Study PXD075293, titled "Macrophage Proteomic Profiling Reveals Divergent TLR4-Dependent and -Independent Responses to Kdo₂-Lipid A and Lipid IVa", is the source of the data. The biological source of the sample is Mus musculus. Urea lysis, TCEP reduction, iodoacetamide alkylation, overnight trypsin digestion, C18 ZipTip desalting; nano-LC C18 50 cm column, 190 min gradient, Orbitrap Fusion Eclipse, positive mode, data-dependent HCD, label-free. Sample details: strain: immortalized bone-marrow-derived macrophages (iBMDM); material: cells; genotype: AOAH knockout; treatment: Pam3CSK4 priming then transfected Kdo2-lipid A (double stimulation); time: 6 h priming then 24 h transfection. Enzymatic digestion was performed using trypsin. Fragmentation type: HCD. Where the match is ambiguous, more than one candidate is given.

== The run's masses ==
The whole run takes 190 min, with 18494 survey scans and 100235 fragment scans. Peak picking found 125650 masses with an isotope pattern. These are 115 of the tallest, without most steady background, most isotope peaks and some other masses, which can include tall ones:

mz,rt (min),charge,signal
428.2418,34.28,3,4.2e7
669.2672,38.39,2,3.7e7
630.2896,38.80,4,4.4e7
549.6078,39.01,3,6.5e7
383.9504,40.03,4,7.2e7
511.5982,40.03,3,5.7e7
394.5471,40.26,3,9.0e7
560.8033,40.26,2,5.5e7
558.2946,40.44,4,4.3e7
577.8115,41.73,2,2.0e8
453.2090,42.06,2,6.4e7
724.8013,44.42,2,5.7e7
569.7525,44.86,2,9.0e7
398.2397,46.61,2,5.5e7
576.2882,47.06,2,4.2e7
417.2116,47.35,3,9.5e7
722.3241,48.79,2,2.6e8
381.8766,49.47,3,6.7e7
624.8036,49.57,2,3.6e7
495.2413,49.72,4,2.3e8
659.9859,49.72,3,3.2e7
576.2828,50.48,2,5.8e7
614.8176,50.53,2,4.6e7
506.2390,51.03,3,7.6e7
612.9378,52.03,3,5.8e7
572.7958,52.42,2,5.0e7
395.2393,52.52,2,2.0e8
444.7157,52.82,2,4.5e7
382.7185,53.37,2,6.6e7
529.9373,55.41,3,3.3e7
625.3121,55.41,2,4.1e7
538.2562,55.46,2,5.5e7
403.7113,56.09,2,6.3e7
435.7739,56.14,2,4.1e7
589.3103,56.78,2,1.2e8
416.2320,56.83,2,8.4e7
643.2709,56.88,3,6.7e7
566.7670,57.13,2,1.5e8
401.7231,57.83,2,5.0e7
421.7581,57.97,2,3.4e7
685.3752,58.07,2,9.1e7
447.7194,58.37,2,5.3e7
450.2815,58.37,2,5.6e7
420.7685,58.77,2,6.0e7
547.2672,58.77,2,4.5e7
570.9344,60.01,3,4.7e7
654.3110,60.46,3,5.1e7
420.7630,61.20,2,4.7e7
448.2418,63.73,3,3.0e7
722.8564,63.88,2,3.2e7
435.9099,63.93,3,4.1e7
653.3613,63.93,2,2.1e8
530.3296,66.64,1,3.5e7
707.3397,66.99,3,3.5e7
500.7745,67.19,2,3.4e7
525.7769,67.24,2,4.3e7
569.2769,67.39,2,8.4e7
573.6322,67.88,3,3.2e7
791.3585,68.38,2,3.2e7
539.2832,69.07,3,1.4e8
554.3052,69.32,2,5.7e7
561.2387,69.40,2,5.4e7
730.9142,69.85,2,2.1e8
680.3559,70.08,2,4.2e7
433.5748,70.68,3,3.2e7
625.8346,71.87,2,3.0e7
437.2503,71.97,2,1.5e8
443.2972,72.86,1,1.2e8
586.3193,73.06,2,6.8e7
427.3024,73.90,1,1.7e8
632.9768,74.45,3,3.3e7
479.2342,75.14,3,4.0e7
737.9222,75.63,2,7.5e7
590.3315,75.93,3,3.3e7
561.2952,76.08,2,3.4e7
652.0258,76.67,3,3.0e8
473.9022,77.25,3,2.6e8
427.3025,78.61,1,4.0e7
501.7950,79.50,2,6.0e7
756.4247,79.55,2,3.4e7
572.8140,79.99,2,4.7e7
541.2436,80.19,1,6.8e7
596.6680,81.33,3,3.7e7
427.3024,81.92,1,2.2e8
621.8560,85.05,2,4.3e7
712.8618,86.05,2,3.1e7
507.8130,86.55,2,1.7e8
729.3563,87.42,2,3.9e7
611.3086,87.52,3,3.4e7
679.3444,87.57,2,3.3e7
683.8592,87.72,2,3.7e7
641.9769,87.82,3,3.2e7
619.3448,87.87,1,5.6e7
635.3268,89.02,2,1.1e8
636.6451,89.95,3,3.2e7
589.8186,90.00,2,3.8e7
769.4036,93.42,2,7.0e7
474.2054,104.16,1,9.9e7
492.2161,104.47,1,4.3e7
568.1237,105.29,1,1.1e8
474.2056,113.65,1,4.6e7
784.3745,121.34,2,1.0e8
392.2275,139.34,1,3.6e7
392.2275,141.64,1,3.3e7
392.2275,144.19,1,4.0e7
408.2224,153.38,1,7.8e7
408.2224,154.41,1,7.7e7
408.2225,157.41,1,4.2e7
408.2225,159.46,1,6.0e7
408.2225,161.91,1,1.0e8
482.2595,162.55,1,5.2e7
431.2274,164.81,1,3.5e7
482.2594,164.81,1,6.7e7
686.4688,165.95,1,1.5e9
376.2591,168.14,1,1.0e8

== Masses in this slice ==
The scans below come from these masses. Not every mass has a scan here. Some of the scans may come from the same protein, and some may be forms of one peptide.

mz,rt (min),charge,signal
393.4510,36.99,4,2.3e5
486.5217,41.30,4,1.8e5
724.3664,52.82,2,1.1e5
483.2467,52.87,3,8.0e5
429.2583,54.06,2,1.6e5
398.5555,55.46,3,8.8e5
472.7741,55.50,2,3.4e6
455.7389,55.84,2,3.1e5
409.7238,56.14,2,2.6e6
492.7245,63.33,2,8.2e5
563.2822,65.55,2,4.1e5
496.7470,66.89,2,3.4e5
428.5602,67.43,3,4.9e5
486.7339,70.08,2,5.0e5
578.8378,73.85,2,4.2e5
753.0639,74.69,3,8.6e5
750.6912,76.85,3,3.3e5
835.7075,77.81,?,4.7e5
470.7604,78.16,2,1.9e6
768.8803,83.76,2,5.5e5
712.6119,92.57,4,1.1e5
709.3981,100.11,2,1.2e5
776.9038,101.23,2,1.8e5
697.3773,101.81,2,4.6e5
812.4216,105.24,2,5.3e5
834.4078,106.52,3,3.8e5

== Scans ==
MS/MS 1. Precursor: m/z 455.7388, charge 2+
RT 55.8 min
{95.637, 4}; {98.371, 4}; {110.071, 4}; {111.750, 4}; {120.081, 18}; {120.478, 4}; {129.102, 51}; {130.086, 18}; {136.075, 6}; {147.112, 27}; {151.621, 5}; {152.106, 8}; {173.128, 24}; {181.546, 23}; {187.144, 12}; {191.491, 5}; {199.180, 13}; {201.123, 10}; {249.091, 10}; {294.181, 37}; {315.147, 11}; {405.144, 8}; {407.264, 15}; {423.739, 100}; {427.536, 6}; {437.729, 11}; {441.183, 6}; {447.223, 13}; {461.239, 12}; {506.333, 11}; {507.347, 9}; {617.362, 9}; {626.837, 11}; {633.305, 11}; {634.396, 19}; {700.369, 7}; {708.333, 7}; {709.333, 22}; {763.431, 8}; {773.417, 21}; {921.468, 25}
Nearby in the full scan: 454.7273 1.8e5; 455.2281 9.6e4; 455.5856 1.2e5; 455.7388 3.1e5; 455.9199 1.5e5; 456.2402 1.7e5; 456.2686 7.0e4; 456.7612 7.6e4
Rank 1: M[Oxidation]EQVIFK
Confidence in the match: secure
Peaks accounted for:
423.74 precursor-CH4SO(2+)
129.10 y1-H2O
294.18 y2
147.11 y1
634.40 y5
120.08 Imm-F
130.09 y1-NH3
407.26 y3
447.22 precursor-NH3(2+)
506.33 y4
249.09 a2
617.36 y5-NH3
763.43 y6
405.14 b3
700.37 b6-CH4SO

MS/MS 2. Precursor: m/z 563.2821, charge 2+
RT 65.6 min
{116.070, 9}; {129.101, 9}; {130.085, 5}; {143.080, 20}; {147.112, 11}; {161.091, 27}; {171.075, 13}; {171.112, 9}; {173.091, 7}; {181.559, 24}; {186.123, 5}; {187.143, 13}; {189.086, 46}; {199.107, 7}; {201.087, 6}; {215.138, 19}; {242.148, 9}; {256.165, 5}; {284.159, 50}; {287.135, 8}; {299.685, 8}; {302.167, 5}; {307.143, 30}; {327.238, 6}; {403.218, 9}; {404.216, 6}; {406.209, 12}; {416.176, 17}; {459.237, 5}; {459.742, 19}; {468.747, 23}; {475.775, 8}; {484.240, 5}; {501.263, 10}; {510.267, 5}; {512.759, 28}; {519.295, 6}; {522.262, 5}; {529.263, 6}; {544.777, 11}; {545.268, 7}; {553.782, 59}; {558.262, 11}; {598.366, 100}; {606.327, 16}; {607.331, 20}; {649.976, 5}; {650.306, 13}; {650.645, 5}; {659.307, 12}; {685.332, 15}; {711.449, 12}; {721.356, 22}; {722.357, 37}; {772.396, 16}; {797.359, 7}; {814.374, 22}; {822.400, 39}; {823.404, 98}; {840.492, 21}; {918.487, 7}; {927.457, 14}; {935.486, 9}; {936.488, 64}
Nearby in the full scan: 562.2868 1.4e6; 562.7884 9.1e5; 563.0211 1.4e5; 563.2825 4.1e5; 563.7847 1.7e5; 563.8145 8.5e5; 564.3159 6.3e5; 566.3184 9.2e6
Rank 1: TPIEYFNNK
Confidence in the match: probable
Peaks accounted for:
512.76 y8(2+)
814.37 y6
685.33 y5
927.46 y7
147.11 y1
129.10 y1-H2O
171.11 a2
199.11 b2
522.26 y4
130.09 y1-NH3

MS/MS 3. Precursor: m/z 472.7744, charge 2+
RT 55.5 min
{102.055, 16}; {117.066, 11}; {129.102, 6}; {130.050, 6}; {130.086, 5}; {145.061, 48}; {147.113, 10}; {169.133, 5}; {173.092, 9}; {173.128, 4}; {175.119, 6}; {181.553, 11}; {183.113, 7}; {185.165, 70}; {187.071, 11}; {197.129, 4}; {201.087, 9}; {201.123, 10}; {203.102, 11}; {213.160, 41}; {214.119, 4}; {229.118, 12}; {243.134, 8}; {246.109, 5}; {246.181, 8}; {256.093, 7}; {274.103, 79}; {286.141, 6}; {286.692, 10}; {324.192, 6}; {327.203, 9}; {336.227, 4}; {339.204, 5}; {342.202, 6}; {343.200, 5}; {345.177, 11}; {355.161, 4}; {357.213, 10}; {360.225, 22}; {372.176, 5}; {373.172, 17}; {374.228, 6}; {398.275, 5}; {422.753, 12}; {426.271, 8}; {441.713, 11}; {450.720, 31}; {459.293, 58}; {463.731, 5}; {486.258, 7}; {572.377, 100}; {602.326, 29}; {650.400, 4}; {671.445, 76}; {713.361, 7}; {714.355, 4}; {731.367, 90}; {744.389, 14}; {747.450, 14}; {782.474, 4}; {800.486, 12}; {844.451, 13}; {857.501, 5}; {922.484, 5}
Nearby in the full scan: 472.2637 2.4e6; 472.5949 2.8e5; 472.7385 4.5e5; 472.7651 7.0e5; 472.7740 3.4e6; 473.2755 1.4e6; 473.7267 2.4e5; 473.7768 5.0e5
Rank 1: SGEVLVNVK
Confidence in the match: secure
Peaks accounted for:
572.38 y5
274.10 b3
671.45 y6
185.17 internal VL-CO
459.29 y4
145.06 b2
213.16 internal VL
360.23 y3
373.17 b4
102.06 Imm-E
800.49 y7
229.12 internal EV
187.07 internal GE
117.07 a2
345.18 a4
147.11 y1
201.12 internal EV-CO
286.69 y5(2+)
327.20 internal LVN
246.18 y2
426.27 internal VLVN
256.09 b3-H2O
486.26 b5
324.19 internal EVL-H2O
129.10 y1-H2O
286.14 internal GEV
342.20 internal EVL
130.09 y1-NH3
246.11 a3
343.20 y3-NH3
782.47 y7-H2O
336.23 y6(2+)
214.12 internal VN
355.16 b4-H2O

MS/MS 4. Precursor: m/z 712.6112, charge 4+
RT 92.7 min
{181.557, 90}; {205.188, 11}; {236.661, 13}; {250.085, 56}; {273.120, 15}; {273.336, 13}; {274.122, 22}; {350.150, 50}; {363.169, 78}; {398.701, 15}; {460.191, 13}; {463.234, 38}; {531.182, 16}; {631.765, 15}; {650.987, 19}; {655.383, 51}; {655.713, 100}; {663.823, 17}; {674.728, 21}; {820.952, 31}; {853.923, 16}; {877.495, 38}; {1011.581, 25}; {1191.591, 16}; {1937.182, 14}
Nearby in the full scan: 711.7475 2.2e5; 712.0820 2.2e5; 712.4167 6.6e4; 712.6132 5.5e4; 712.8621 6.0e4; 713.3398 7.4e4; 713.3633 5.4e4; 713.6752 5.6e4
Rank 1: no reliable match

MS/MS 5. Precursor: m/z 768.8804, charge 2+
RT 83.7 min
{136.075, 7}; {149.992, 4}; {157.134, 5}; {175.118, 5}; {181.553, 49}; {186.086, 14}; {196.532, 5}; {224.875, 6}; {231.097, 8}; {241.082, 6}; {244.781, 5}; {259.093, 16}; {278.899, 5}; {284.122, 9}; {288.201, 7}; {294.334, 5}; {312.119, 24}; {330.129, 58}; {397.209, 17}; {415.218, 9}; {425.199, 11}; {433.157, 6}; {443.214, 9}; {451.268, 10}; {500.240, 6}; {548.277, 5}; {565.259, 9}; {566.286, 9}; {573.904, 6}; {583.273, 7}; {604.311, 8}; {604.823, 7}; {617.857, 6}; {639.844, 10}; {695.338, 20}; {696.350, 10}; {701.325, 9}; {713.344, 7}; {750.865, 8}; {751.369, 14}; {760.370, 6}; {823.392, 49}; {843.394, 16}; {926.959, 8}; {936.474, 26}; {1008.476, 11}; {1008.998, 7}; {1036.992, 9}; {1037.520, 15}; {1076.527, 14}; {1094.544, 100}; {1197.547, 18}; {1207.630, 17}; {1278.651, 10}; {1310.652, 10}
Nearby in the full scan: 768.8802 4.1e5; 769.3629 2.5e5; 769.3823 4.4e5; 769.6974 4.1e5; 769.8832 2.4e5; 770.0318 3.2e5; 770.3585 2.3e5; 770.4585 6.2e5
Rank 1: EEAIGTIQEDYLR
Confidence in the match: secure
Peaks accounted for:
1094.54 y9
330.13 b3
823.39 y6
936.47 y7
312.12 b3-H2O
695.34 y5
1207.63 y10
259.09 b2
1037.52 y8
1076.53 y9-H2O
425.20 b4-H2O
451.27 y3
639.84 y11(2+)
696.35 b7-H2O
1278.65 y11
443.21 b4
566.29 y4
415.22 a4
231.10 a2
604.31 y10(2+)
288.20 y2
136.08 Imm-Y
583.27 b6-H2O
241.08 b2-H2O
760.37 precursor-NH3(2+)
500.24 b5
548.28 y4-H2O
175.12 y1

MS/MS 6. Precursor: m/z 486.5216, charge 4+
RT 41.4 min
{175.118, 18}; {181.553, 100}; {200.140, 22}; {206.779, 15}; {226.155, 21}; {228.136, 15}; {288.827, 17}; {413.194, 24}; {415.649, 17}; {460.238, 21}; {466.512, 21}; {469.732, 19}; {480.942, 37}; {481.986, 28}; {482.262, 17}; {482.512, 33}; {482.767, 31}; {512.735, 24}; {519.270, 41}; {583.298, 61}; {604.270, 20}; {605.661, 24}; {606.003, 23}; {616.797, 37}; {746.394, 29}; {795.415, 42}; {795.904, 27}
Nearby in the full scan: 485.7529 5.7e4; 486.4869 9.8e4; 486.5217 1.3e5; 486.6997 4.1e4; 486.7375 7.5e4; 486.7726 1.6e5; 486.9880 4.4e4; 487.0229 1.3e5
Rank 1: KPKPIDVQVITHHM[Oxidation]QR
Confidence in the match: probable
Close rivals: KPKPIDVQVITH[Oxidation]HMQR, outside chance; KPKPIDVQVITHH[Oxidation]MQR, outside chance
Peaks accounted for (top candidate):
583.30 y9(2+)
795.42 y13(2+)
519.27 y8(2+)
482.51 precursor-NH3(4+) isotope
482.77 precursor-NH3(4+) 2nd isotope
605.66 y15(3+)
413.19 y6(2+)
226.16 b2
469.73 y7(2+)
175.12 y1
482.26 precursor-NH3(4+)

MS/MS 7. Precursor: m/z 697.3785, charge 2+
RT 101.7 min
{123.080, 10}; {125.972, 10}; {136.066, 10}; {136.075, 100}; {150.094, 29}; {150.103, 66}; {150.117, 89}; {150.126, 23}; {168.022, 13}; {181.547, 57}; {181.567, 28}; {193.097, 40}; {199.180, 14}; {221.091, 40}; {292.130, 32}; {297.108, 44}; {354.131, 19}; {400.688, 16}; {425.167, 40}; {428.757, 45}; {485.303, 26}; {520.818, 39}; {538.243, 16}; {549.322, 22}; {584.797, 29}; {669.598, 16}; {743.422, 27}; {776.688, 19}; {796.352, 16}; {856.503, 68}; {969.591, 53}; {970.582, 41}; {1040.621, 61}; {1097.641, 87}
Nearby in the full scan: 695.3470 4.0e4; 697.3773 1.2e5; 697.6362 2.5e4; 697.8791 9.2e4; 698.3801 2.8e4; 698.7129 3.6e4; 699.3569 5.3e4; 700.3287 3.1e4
Rank 1: RPYGVGLLIAGYD
Confidence in the match: probable
Peaks accounted for:
136.08 Imm-Y
1097.64 b11
856.50 b8
1040.62 b10
969.59 b9
428.76 b8(2+)
297.11 y2
221.09 internal YG
193.10 internal YG-CO
425.17 y4
520.82 b10(2+)
292.13 internal AGY
743.42 b7
485.30 b9(2+)
549.32 b11(2+)
354.13 y3
538.24 y5

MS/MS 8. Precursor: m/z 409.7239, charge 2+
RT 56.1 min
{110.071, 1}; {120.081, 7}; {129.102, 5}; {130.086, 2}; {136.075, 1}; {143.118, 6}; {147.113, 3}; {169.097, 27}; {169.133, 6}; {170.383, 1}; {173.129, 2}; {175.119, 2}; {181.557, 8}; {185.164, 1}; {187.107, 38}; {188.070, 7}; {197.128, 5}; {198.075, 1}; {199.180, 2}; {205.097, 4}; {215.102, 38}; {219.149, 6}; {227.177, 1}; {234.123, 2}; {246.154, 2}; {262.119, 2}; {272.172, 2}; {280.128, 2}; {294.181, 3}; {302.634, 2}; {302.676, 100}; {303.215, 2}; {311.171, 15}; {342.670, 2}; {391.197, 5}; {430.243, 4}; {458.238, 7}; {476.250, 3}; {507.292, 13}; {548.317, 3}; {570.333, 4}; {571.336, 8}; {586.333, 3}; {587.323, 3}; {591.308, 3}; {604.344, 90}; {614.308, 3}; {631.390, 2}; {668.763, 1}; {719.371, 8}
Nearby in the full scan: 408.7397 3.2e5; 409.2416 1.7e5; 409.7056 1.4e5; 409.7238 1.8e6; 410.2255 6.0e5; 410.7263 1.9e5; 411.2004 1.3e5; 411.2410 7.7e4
Rank 1: VDPVNFK
Confidence in the match: favoured
Peaks accounted for:
302.68 y5(2+)
604.34 y5
187.11 a2
215.10 b2
311.17 internal PVN
507.29 y4
719.37 y6
458.24 internal PVNF
120.08 Imm-F
169.13 internal PV-CO
197.13 internal PV
129.10 y1-H2O
391.20 y3-NH3
147.11 y1
587.32 y5-NH3
294.18 y2
234.12 internal NF-CO
262.12 internal NF
130.09 y1-NH3

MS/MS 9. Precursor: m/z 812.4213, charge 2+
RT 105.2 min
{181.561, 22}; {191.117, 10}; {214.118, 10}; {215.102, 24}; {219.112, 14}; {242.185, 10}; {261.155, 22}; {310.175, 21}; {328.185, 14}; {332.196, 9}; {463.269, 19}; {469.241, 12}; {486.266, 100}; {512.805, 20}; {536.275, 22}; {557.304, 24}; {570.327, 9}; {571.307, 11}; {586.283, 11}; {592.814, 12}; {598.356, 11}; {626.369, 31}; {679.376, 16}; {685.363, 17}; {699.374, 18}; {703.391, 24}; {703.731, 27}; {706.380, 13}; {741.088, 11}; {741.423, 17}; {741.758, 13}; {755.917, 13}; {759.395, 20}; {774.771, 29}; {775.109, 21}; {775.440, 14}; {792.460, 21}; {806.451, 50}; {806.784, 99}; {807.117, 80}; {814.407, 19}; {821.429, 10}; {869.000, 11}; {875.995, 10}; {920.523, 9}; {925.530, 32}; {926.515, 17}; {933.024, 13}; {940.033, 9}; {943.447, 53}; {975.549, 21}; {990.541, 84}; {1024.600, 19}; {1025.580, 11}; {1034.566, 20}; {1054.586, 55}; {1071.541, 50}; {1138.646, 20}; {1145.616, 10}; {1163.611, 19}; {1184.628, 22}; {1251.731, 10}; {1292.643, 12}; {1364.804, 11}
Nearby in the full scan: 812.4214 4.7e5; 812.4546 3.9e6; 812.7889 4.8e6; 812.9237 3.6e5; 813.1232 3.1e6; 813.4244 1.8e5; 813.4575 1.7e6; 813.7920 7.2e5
Rank 1: AFLEENQLDYIIR
Confidence in the match: probable
Peaks accounted for:
792.46 y6
1034.57 y8
1163.61 y9
679.38 y5
219.11 b2
775.44 y6-NH3
1292.64 y10
191.12 a2
332.20 b3
920.52 y7

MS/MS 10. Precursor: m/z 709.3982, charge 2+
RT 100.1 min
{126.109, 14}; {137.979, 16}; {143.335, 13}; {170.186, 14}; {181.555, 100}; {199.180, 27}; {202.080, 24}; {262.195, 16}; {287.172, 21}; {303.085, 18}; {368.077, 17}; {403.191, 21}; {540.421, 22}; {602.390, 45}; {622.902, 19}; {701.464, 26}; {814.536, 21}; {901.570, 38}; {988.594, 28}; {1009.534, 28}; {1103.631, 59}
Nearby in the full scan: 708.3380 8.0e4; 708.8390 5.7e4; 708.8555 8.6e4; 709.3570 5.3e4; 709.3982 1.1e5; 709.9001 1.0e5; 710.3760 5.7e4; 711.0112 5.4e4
Rank 1: SGGLDSSLVAASLLK
Confidence in the match: secure
Peaks accounted for:
1103.63 y11
602.39 y6
901.57 y9
988.59 y10
701.46 y7
202.08 b3
814.54 y8

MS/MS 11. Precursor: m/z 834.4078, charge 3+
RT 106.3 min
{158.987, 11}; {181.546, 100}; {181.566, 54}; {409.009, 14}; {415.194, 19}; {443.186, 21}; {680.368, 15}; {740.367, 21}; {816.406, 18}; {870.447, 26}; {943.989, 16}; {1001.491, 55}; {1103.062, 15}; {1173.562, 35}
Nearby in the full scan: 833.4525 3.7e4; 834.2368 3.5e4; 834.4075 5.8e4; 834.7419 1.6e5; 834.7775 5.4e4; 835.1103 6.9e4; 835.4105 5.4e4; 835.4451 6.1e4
Rank 1: GVDDLDFFIGDEAIEK[Carbamidomethyl]PTYATK
Confidence in the match: outside chance
Close rivals: GVDDLDFFIGDEAIE[Carbamidomethyl]KPTYATK, outside chance; GVDDLDFFIGDE[Carbamidomethyl]AIEKPTYATK, outside chance; GVDDLDFFIGD[Carbamidomethyl]EAIEKPTYATK, outside chance
Peaks accounted for (top candidate):
1001.49 y17(2+)
870.45 y15(2+)
740.37 y13(2+)
943.99 y16(2+)
680.37 y6

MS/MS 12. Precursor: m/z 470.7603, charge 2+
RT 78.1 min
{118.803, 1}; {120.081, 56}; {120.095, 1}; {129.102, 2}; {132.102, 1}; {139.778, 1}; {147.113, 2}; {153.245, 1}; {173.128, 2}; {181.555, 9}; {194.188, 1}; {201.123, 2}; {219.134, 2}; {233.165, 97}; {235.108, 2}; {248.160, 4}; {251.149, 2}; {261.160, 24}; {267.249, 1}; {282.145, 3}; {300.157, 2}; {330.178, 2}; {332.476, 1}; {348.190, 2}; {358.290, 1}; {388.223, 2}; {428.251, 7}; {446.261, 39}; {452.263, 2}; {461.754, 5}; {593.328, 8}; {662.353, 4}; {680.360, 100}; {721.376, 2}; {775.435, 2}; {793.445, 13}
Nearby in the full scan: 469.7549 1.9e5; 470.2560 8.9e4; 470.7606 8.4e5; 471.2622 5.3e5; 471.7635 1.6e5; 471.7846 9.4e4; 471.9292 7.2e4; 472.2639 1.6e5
Rank 1: FLSFPTTK
Confidence in the match: secure
Peaks accounted for:
680.36 y6
233.17 a2
120.08 Imm-F
446.26 y4
261.16 b2
793.45 y7
593.33 y5
428.25 y4-H2O
461.75 precursor-H2O(2+)
248.16 y2
662.35 y6-H2O
282.15 internal PTT-H2O
348.19 b3
173.13 internal LS-CO
147.11 y1
330.18 b3-H2O
201.12 internal LS
388.22 y7-H2O(2+)
775.44 y7-H2O
235.11 internal SF
129.10 y1-H2O
300.16 internal PTT

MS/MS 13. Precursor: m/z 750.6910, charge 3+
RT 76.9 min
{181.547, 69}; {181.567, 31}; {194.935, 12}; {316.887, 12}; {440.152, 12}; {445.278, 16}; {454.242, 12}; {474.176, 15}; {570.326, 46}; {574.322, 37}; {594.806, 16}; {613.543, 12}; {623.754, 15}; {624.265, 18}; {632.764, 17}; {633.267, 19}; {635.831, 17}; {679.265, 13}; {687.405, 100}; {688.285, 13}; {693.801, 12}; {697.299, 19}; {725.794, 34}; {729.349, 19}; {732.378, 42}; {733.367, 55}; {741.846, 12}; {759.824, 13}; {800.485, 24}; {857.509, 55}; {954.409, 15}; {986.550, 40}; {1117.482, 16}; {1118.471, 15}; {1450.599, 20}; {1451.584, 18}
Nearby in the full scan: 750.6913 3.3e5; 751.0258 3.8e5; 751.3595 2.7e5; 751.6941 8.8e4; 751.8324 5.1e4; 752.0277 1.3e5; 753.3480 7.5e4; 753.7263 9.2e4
Rank 1: GATELTHEDYM[Oxidation]EGILEVQAK
Confidence in the match: probable
Peaks accounted for:
687.41 y6
857.51 y8
986.55 y9
574.32 y5
725.79 b13(2+)
800.49 y7
1450.60 b13
633.27 b11(2+) isotope
632.76 b11(2+)
445.28 y4
1117.48 b10
623.75 b11-H2O(2+)
954.41 b9
688.29 b12-H2O(2+)
440.15 internal YM[Oxidation]E

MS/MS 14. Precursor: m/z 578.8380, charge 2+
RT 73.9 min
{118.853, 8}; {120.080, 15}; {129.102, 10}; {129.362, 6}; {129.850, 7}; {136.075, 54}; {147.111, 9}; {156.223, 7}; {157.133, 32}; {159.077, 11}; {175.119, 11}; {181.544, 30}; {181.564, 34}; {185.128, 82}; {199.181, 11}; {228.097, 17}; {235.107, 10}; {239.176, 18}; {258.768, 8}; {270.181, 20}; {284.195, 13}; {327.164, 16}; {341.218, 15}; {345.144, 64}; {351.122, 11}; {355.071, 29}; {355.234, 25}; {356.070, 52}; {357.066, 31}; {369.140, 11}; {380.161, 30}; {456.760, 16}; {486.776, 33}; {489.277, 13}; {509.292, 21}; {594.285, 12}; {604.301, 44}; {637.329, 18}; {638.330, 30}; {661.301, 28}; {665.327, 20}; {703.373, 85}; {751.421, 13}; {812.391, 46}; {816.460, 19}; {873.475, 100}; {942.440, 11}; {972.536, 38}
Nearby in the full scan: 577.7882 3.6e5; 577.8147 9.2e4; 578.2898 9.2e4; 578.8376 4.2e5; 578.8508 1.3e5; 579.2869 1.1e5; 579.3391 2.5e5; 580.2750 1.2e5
Rank 1: LAVGLVDNTVR
Confidence in the match: secure
Peaks accounted for:
873.48 y8
703.37 y6
185.13 b2
604.30 y5
972.54 y9
486.78 y9(2+)
157.13 a2
270.18 internal VGL
816.46 y7
341.22 b4
489.28 y4
284.20 b3
175.12 y1

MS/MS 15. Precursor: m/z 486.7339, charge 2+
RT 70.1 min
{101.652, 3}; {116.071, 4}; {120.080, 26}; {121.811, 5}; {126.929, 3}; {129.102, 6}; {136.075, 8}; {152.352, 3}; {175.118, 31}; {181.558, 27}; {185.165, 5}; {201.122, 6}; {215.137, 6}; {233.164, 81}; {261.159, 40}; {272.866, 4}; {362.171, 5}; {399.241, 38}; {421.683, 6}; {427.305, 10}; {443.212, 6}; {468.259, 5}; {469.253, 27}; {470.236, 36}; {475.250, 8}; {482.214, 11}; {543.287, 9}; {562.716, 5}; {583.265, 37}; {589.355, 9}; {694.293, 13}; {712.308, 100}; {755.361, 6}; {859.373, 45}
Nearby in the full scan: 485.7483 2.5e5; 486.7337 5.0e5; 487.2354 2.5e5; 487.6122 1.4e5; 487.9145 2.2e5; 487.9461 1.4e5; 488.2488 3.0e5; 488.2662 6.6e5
Rank 1: IFETFC[Carbamidomethyl]R
Confidence in the match: secure
Peaks accounted for:
712.31 y5
233.16 a2
859.37 y6
261.16 b2
583.27 y4
175.12 y1
120.08 Imm-F
694.29 y5-H2O
482.21 y3
421.68 y6-NH3(2+)

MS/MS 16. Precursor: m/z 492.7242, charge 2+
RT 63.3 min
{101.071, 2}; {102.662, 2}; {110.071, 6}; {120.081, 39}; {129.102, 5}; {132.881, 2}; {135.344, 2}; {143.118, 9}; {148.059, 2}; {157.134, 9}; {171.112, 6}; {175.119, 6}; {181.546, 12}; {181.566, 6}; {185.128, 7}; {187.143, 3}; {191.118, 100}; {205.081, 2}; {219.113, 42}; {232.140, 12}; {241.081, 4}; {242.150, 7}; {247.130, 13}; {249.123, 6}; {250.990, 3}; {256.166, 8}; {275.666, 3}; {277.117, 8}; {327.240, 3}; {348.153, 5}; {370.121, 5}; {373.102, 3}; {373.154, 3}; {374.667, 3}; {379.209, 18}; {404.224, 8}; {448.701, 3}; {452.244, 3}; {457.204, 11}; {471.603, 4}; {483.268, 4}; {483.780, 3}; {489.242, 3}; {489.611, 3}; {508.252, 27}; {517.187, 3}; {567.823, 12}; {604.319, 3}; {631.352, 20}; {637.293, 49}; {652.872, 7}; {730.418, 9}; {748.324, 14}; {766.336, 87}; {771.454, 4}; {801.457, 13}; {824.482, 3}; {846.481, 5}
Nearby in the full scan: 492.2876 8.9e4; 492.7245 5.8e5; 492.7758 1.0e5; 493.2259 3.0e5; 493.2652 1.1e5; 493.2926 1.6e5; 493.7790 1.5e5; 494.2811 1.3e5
Rank 1: AFEEEFGR
Confidence in the match: secure
Peaks accounted for:
191.12 a2
766.34 y6
637.29 y5
219.11 b2
120.08 Imm-F
508.25 y4
379.21 y3
748.32 y6-H2O
232.14 y2
457.20 y7(2+)
277.12 internal FE
249.12 internal FE-CO
175.12 y1
348.15 b3
374.67 y6-H2O(2+)

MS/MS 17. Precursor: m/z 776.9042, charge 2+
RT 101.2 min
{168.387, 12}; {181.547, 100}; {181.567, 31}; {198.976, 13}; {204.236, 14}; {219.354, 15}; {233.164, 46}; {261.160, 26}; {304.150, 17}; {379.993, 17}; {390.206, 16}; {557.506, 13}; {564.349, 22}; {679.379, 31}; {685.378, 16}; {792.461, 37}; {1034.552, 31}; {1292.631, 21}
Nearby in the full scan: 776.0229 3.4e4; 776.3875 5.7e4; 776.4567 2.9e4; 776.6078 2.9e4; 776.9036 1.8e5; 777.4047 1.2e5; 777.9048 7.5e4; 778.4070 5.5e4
Against scan 9, the neutral mass is about 71.03 Da lighter. Recurring here: scan 9's y5, y6, y8 and y10. Shifted by that mass: that scan's b3 to 261.16 (b2 here).
Rank 1: FLEENQLDYIIR
Confidence in the match: secure
Peaks accounted for:
233.16 a2
792.46 y6
1034.55 y8
679.38 y5
261.16 b2
564.35 y4
1292.63 y10
390.21 b3

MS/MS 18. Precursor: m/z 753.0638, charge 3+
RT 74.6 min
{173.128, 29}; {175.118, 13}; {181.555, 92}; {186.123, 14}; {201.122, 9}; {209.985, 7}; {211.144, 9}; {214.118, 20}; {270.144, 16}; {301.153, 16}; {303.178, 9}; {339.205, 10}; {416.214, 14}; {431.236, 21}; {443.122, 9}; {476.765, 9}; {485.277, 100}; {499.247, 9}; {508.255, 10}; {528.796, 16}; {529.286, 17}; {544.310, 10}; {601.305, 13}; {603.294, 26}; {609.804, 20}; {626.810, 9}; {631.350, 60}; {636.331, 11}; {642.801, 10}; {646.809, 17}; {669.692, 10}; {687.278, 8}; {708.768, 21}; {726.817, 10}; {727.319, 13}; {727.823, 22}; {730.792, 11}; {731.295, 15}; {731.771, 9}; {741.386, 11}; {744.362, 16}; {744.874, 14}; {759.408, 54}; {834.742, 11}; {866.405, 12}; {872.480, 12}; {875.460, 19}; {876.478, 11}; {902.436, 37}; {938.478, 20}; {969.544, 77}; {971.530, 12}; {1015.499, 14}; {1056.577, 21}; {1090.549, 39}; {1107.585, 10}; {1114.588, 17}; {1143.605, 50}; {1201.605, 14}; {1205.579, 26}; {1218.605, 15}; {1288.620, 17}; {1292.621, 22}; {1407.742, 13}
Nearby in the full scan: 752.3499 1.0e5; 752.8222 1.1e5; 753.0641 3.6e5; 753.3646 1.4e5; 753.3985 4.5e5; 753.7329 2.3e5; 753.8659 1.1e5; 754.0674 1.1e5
Rank 1: LKETIDNNSVSSPLQSLQQR
Confidence in the match: secure
Peaks accounted for:
485.28 y8(2+)
969.54 y8
631.35 y5
759.41 y6
1143.61 y10
173.13 internal SL-CO
431.24 y3
1056.58 y9
1288.62 b12
1114.59 b10
528.80 y9(2+)
1015.50 b9
1201.61 b11
601.31 b11(2+)
175.12 y1
872.48 y7
741.39 y6-H2O
544.31 y4
508.26 b9(2+)
211.14 internal PL
201.12 internal SL
476.77 y8-NH3(2+)
303.18 y2
499.25 b9-H2O(2+)

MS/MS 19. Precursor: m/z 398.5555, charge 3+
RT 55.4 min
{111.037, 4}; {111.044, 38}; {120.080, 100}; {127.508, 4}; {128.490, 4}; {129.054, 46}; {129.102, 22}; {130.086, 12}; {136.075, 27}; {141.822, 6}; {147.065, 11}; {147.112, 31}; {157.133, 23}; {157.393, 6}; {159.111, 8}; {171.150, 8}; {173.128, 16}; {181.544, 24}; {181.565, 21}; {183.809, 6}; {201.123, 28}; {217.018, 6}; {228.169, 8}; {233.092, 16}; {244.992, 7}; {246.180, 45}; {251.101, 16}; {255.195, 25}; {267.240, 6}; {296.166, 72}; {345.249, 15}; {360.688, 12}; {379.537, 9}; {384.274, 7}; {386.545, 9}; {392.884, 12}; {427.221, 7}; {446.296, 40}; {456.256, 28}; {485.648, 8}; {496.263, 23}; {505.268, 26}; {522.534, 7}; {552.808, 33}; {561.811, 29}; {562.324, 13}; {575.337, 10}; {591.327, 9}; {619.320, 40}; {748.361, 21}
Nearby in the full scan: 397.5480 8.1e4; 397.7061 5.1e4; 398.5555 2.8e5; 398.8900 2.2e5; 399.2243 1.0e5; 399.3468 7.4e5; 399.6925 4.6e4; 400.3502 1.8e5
Rank 1: ALRDYETVVK
Confidence in the match: secure
Peaks accounted for:
246.18 y2
446.30 y4
619.32 b5
552.81 y9-H2O(2+)
147.11 y1
561.81 y9(2+)
201.12 internal TV
456.26 b4
136.08 Imm-Y
505.27 y8(2+)
157.13 a2
496.26 y8-H2O(2+)
129.10 y1-H2O
748.36 b6
173.13 y3(2+)
345.25 y3
130.09 y1-NH3
575.34 y5
591.33 a5
228.17 y2-H2O
427.22 y7(2+)

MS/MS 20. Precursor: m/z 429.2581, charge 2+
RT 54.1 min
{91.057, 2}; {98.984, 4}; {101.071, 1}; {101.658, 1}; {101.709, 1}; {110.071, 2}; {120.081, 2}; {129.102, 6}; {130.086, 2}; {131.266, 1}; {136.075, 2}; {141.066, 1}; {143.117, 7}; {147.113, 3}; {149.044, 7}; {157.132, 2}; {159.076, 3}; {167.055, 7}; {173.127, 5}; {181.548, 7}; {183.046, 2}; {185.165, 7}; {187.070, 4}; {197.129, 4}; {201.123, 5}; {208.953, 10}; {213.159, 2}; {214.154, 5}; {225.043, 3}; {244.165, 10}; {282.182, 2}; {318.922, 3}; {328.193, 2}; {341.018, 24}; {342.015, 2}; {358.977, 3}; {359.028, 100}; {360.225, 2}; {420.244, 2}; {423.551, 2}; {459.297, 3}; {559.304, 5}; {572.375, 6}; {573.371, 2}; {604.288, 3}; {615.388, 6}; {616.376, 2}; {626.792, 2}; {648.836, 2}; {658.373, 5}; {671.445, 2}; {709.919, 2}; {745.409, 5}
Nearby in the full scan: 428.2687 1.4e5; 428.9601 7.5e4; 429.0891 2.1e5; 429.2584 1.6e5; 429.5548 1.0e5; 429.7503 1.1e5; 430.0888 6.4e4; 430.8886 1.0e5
Relative to scan 3, this peptide measures about 87.03 Da lighter. The peaks in common include scan 3's y1, y3, y4, y5 and y6. Moved by the same mass: scan 3's b3 to 187.07 (b2 here).
Rank 1: GEVLVNVK
Confidence in the match: favoured
Peaks accounted for:
129.10 y1-H2O
572.38 y5
187.07 b2
147.11 y1
159.08 a2
459.30 y4
360.23 y3
130.09 y1-NH3
671.45 y6

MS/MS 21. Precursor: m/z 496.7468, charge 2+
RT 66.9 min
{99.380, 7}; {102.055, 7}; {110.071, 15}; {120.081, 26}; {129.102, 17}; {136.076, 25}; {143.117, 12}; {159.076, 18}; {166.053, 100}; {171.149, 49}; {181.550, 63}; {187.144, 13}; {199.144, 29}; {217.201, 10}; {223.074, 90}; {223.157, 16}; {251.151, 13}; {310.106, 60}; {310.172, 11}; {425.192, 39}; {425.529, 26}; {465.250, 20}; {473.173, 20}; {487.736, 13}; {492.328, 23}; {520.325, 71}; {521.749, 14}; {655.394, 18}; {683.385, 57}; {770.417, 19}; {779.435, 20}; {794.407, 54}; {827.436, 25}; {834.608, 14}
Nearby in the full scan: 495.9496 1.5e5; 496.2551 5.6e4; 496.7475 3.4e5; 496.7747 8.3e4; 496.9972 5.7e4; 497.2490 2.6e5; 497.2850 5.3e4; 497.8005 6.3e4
Rank 1: HIGLVYSGM[Oxidation]
Confidence in the match: secure
Peaks accounted for:
166.05 y1
223.07 y2
520.33 b5
310.11 y3
683.39 b6
827.44 b8
136.08 Imm-Y
492.33 a5
473.17 y4
770.42 b7
655.39 a6
159.08 y2-CH4SO
223.16 a2
110.07 Imm-H
487.74 precursor-H2O(2+)
251.15 b2
102.06 y1-CH4SO

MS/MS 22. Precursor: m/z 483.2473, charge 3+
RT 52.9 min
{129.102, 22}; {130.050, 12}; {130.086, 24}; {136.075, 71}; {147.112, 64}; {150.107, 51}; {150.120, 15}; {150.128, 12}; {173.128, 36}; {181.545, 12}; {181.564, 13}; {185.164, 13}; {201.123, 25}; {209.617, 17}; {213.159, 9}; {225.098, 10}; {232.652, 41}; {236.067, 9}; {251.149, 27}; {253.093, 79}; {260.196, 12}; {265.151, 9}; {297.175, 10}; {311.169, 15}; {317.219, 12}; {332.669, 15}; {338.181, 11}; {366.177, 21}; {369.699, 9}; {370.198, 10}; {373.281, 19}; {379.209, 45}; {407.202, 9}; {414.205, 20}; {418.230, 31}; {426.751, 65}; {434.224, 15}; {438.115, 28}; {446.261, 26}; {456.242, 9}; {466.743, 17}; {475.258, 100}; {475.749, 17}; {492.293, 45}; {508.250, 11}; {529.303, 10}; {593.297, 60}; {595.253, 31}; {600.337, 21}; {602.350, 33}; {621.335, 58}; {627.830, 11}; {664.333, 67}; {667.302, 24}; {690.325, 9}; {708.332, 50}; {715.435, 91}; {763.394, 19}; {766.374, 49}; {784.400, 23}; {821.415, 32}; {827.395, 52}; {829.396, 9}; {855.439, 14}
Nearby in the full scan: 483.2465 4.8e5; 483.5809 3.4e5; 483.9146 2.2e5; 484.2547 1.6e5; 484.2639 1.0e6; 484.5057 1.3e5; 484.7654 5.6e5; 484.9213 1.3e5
Rank 1: IHQIEYAM[Oxidation]EAVK
Confidence in the match: secure
Peaks accounted for:
136.08 Imm-Y
664.33 y6
147.11 y1
593.30 y5
621.34 b5
827.40 y7
492.29 b4
379.21 b3
251.15 b2
446.26 y4
130.09 y1-NH3
784.40 b6
129.10 y1-H2O
600.34 y6-CH4SO
414.21 y7(2+)
763.39 y7-CH4SO
332.67 y6(2+)
311.17 b5(2+)
855.44 b7
317.22 y3
508.25 internal HQIE

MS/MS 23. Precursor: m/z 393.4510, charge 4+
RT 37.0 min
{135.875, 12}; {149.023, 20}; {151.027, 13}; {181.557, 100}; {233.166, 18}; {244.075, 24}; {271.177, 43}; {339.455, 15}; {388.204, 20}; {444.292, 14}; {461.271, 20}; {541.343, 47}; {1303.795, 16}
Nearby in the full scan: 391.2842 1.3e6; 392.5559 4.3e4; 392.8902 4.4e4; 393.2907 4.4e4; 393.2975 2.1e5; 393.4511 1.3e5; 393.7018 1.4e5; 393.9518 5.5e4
Rank 1: EC[Carbamidomethyl]M[Oxidation]HGALSKPAVVR
Confidence in the match: uncertain
Peaks accounted for:
541.34 y5
271.18 y5(2+)
444.29 y4

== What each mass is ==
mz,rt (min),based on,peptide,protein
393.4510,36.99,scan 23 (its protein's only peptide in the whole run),EC[Carbamidomethyl]M[Oxidation]HGALSKPAVVR (uncertain),"Ubap2l, if the peptide is right (rests on one peptide)"
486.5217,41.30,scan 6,KPKPIDVQVITHHM[Oxidation]QR (site uncertain),Actr3
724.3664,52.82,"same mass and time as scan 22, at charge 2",IHQIEYAM[Oxidation]EAVK,Psma1
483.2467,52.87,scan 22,IHQIEYAM[Oxidation]EAVK,Psma1
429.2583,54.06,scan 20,GEVLVNVK (uncertain),"Eif3i, if the peptide is right"
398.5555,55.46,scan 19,ALRDYETVVK,Ppp5c
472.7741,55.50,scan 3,SGEVLVNVK,Eif3i
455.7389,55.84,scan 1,M[Oxidation]EQVIFK,Actr3
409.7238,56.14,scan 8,VDPVNFK (uncertain),"HBA of Bos taurus (or a close relative), a contaminant, if the peptide is right"
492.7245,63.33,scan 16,AFEEEFGR,Eif3i
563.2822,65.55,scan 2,TPIEYFNNK,Myo1e (or a close relative)
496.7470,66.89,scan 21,HIGLVYSGM[Oxidation],Psma2
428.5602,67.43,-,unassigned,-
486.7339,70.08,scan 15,IFETFC[Carbamidomethyl]R,Eif3e
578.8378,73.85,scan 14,LAVGLVDNTVR,Sf3b3
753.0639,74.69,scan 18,LKETIDNNSVSSPLQSLQQR,Eif3e
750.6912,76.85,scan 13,GATELTHEDYM[Oxidation]EGILEVQAK,Psmc3
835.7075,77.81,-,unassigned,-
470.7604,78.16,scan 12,FLSFPTTK,"HBA of Bos taurus (or a close relative), a contaminant"
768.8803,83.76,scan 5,EEAIGTIQEDYLR,a variant or close relative of Myl12b
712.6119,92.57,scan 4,unassigned,-
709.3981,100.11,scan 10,SGGLDSSLVAASLLK,Asns
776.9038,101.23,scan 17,FLEENQLDYIIR,Ppp5c
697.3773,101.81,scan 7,RPYGVGLLIAGYD,Psma1
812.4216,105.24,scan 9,AFLEENQLDYIIR,Ppp5c
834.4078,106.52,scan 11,GVDDLDFFIGDEAIEK[Carbamidomethyl]PTYATK (only a guess),"Actr3, if the peptide is right"

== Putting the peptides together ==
- Scans 1 and 6: 2 peptides of Actin-related protein 3 (Actr3, Q99JY9). These scans cover residues 93-99 and 359-374 of its 418 residues. Scan 11 may belong here too.
- Scans 3 and 16: 2 peptides of Eukaryotic translation initiation factor 3 subunit I (Eif3i, Q9QZD9). These scans cover residues 177-185 and 273-280 of its 325 residues. Scan 20 may belong here too.
- Scans 7 and 22: 2 peptides of Proteasome subunit alpha type-1 (Psma1, Q9R1P4). These scans cover residues 19-30 and 126-138 of its 263 residues.
- Scans 9, 17 and 19: 3 peptides of Serine/threonine-protein phosphatase 5 (Ppp5c, Q60676). These scans cover residues 115-124 and 413-425 of its 499 residues.
- Scans 15 and 18: 2 peptides of Eukaryotic translation initiation factor 3 subunit E (Eif3e, P60229). These scans cover residues 192-211 and 340-346 of its 445 residues.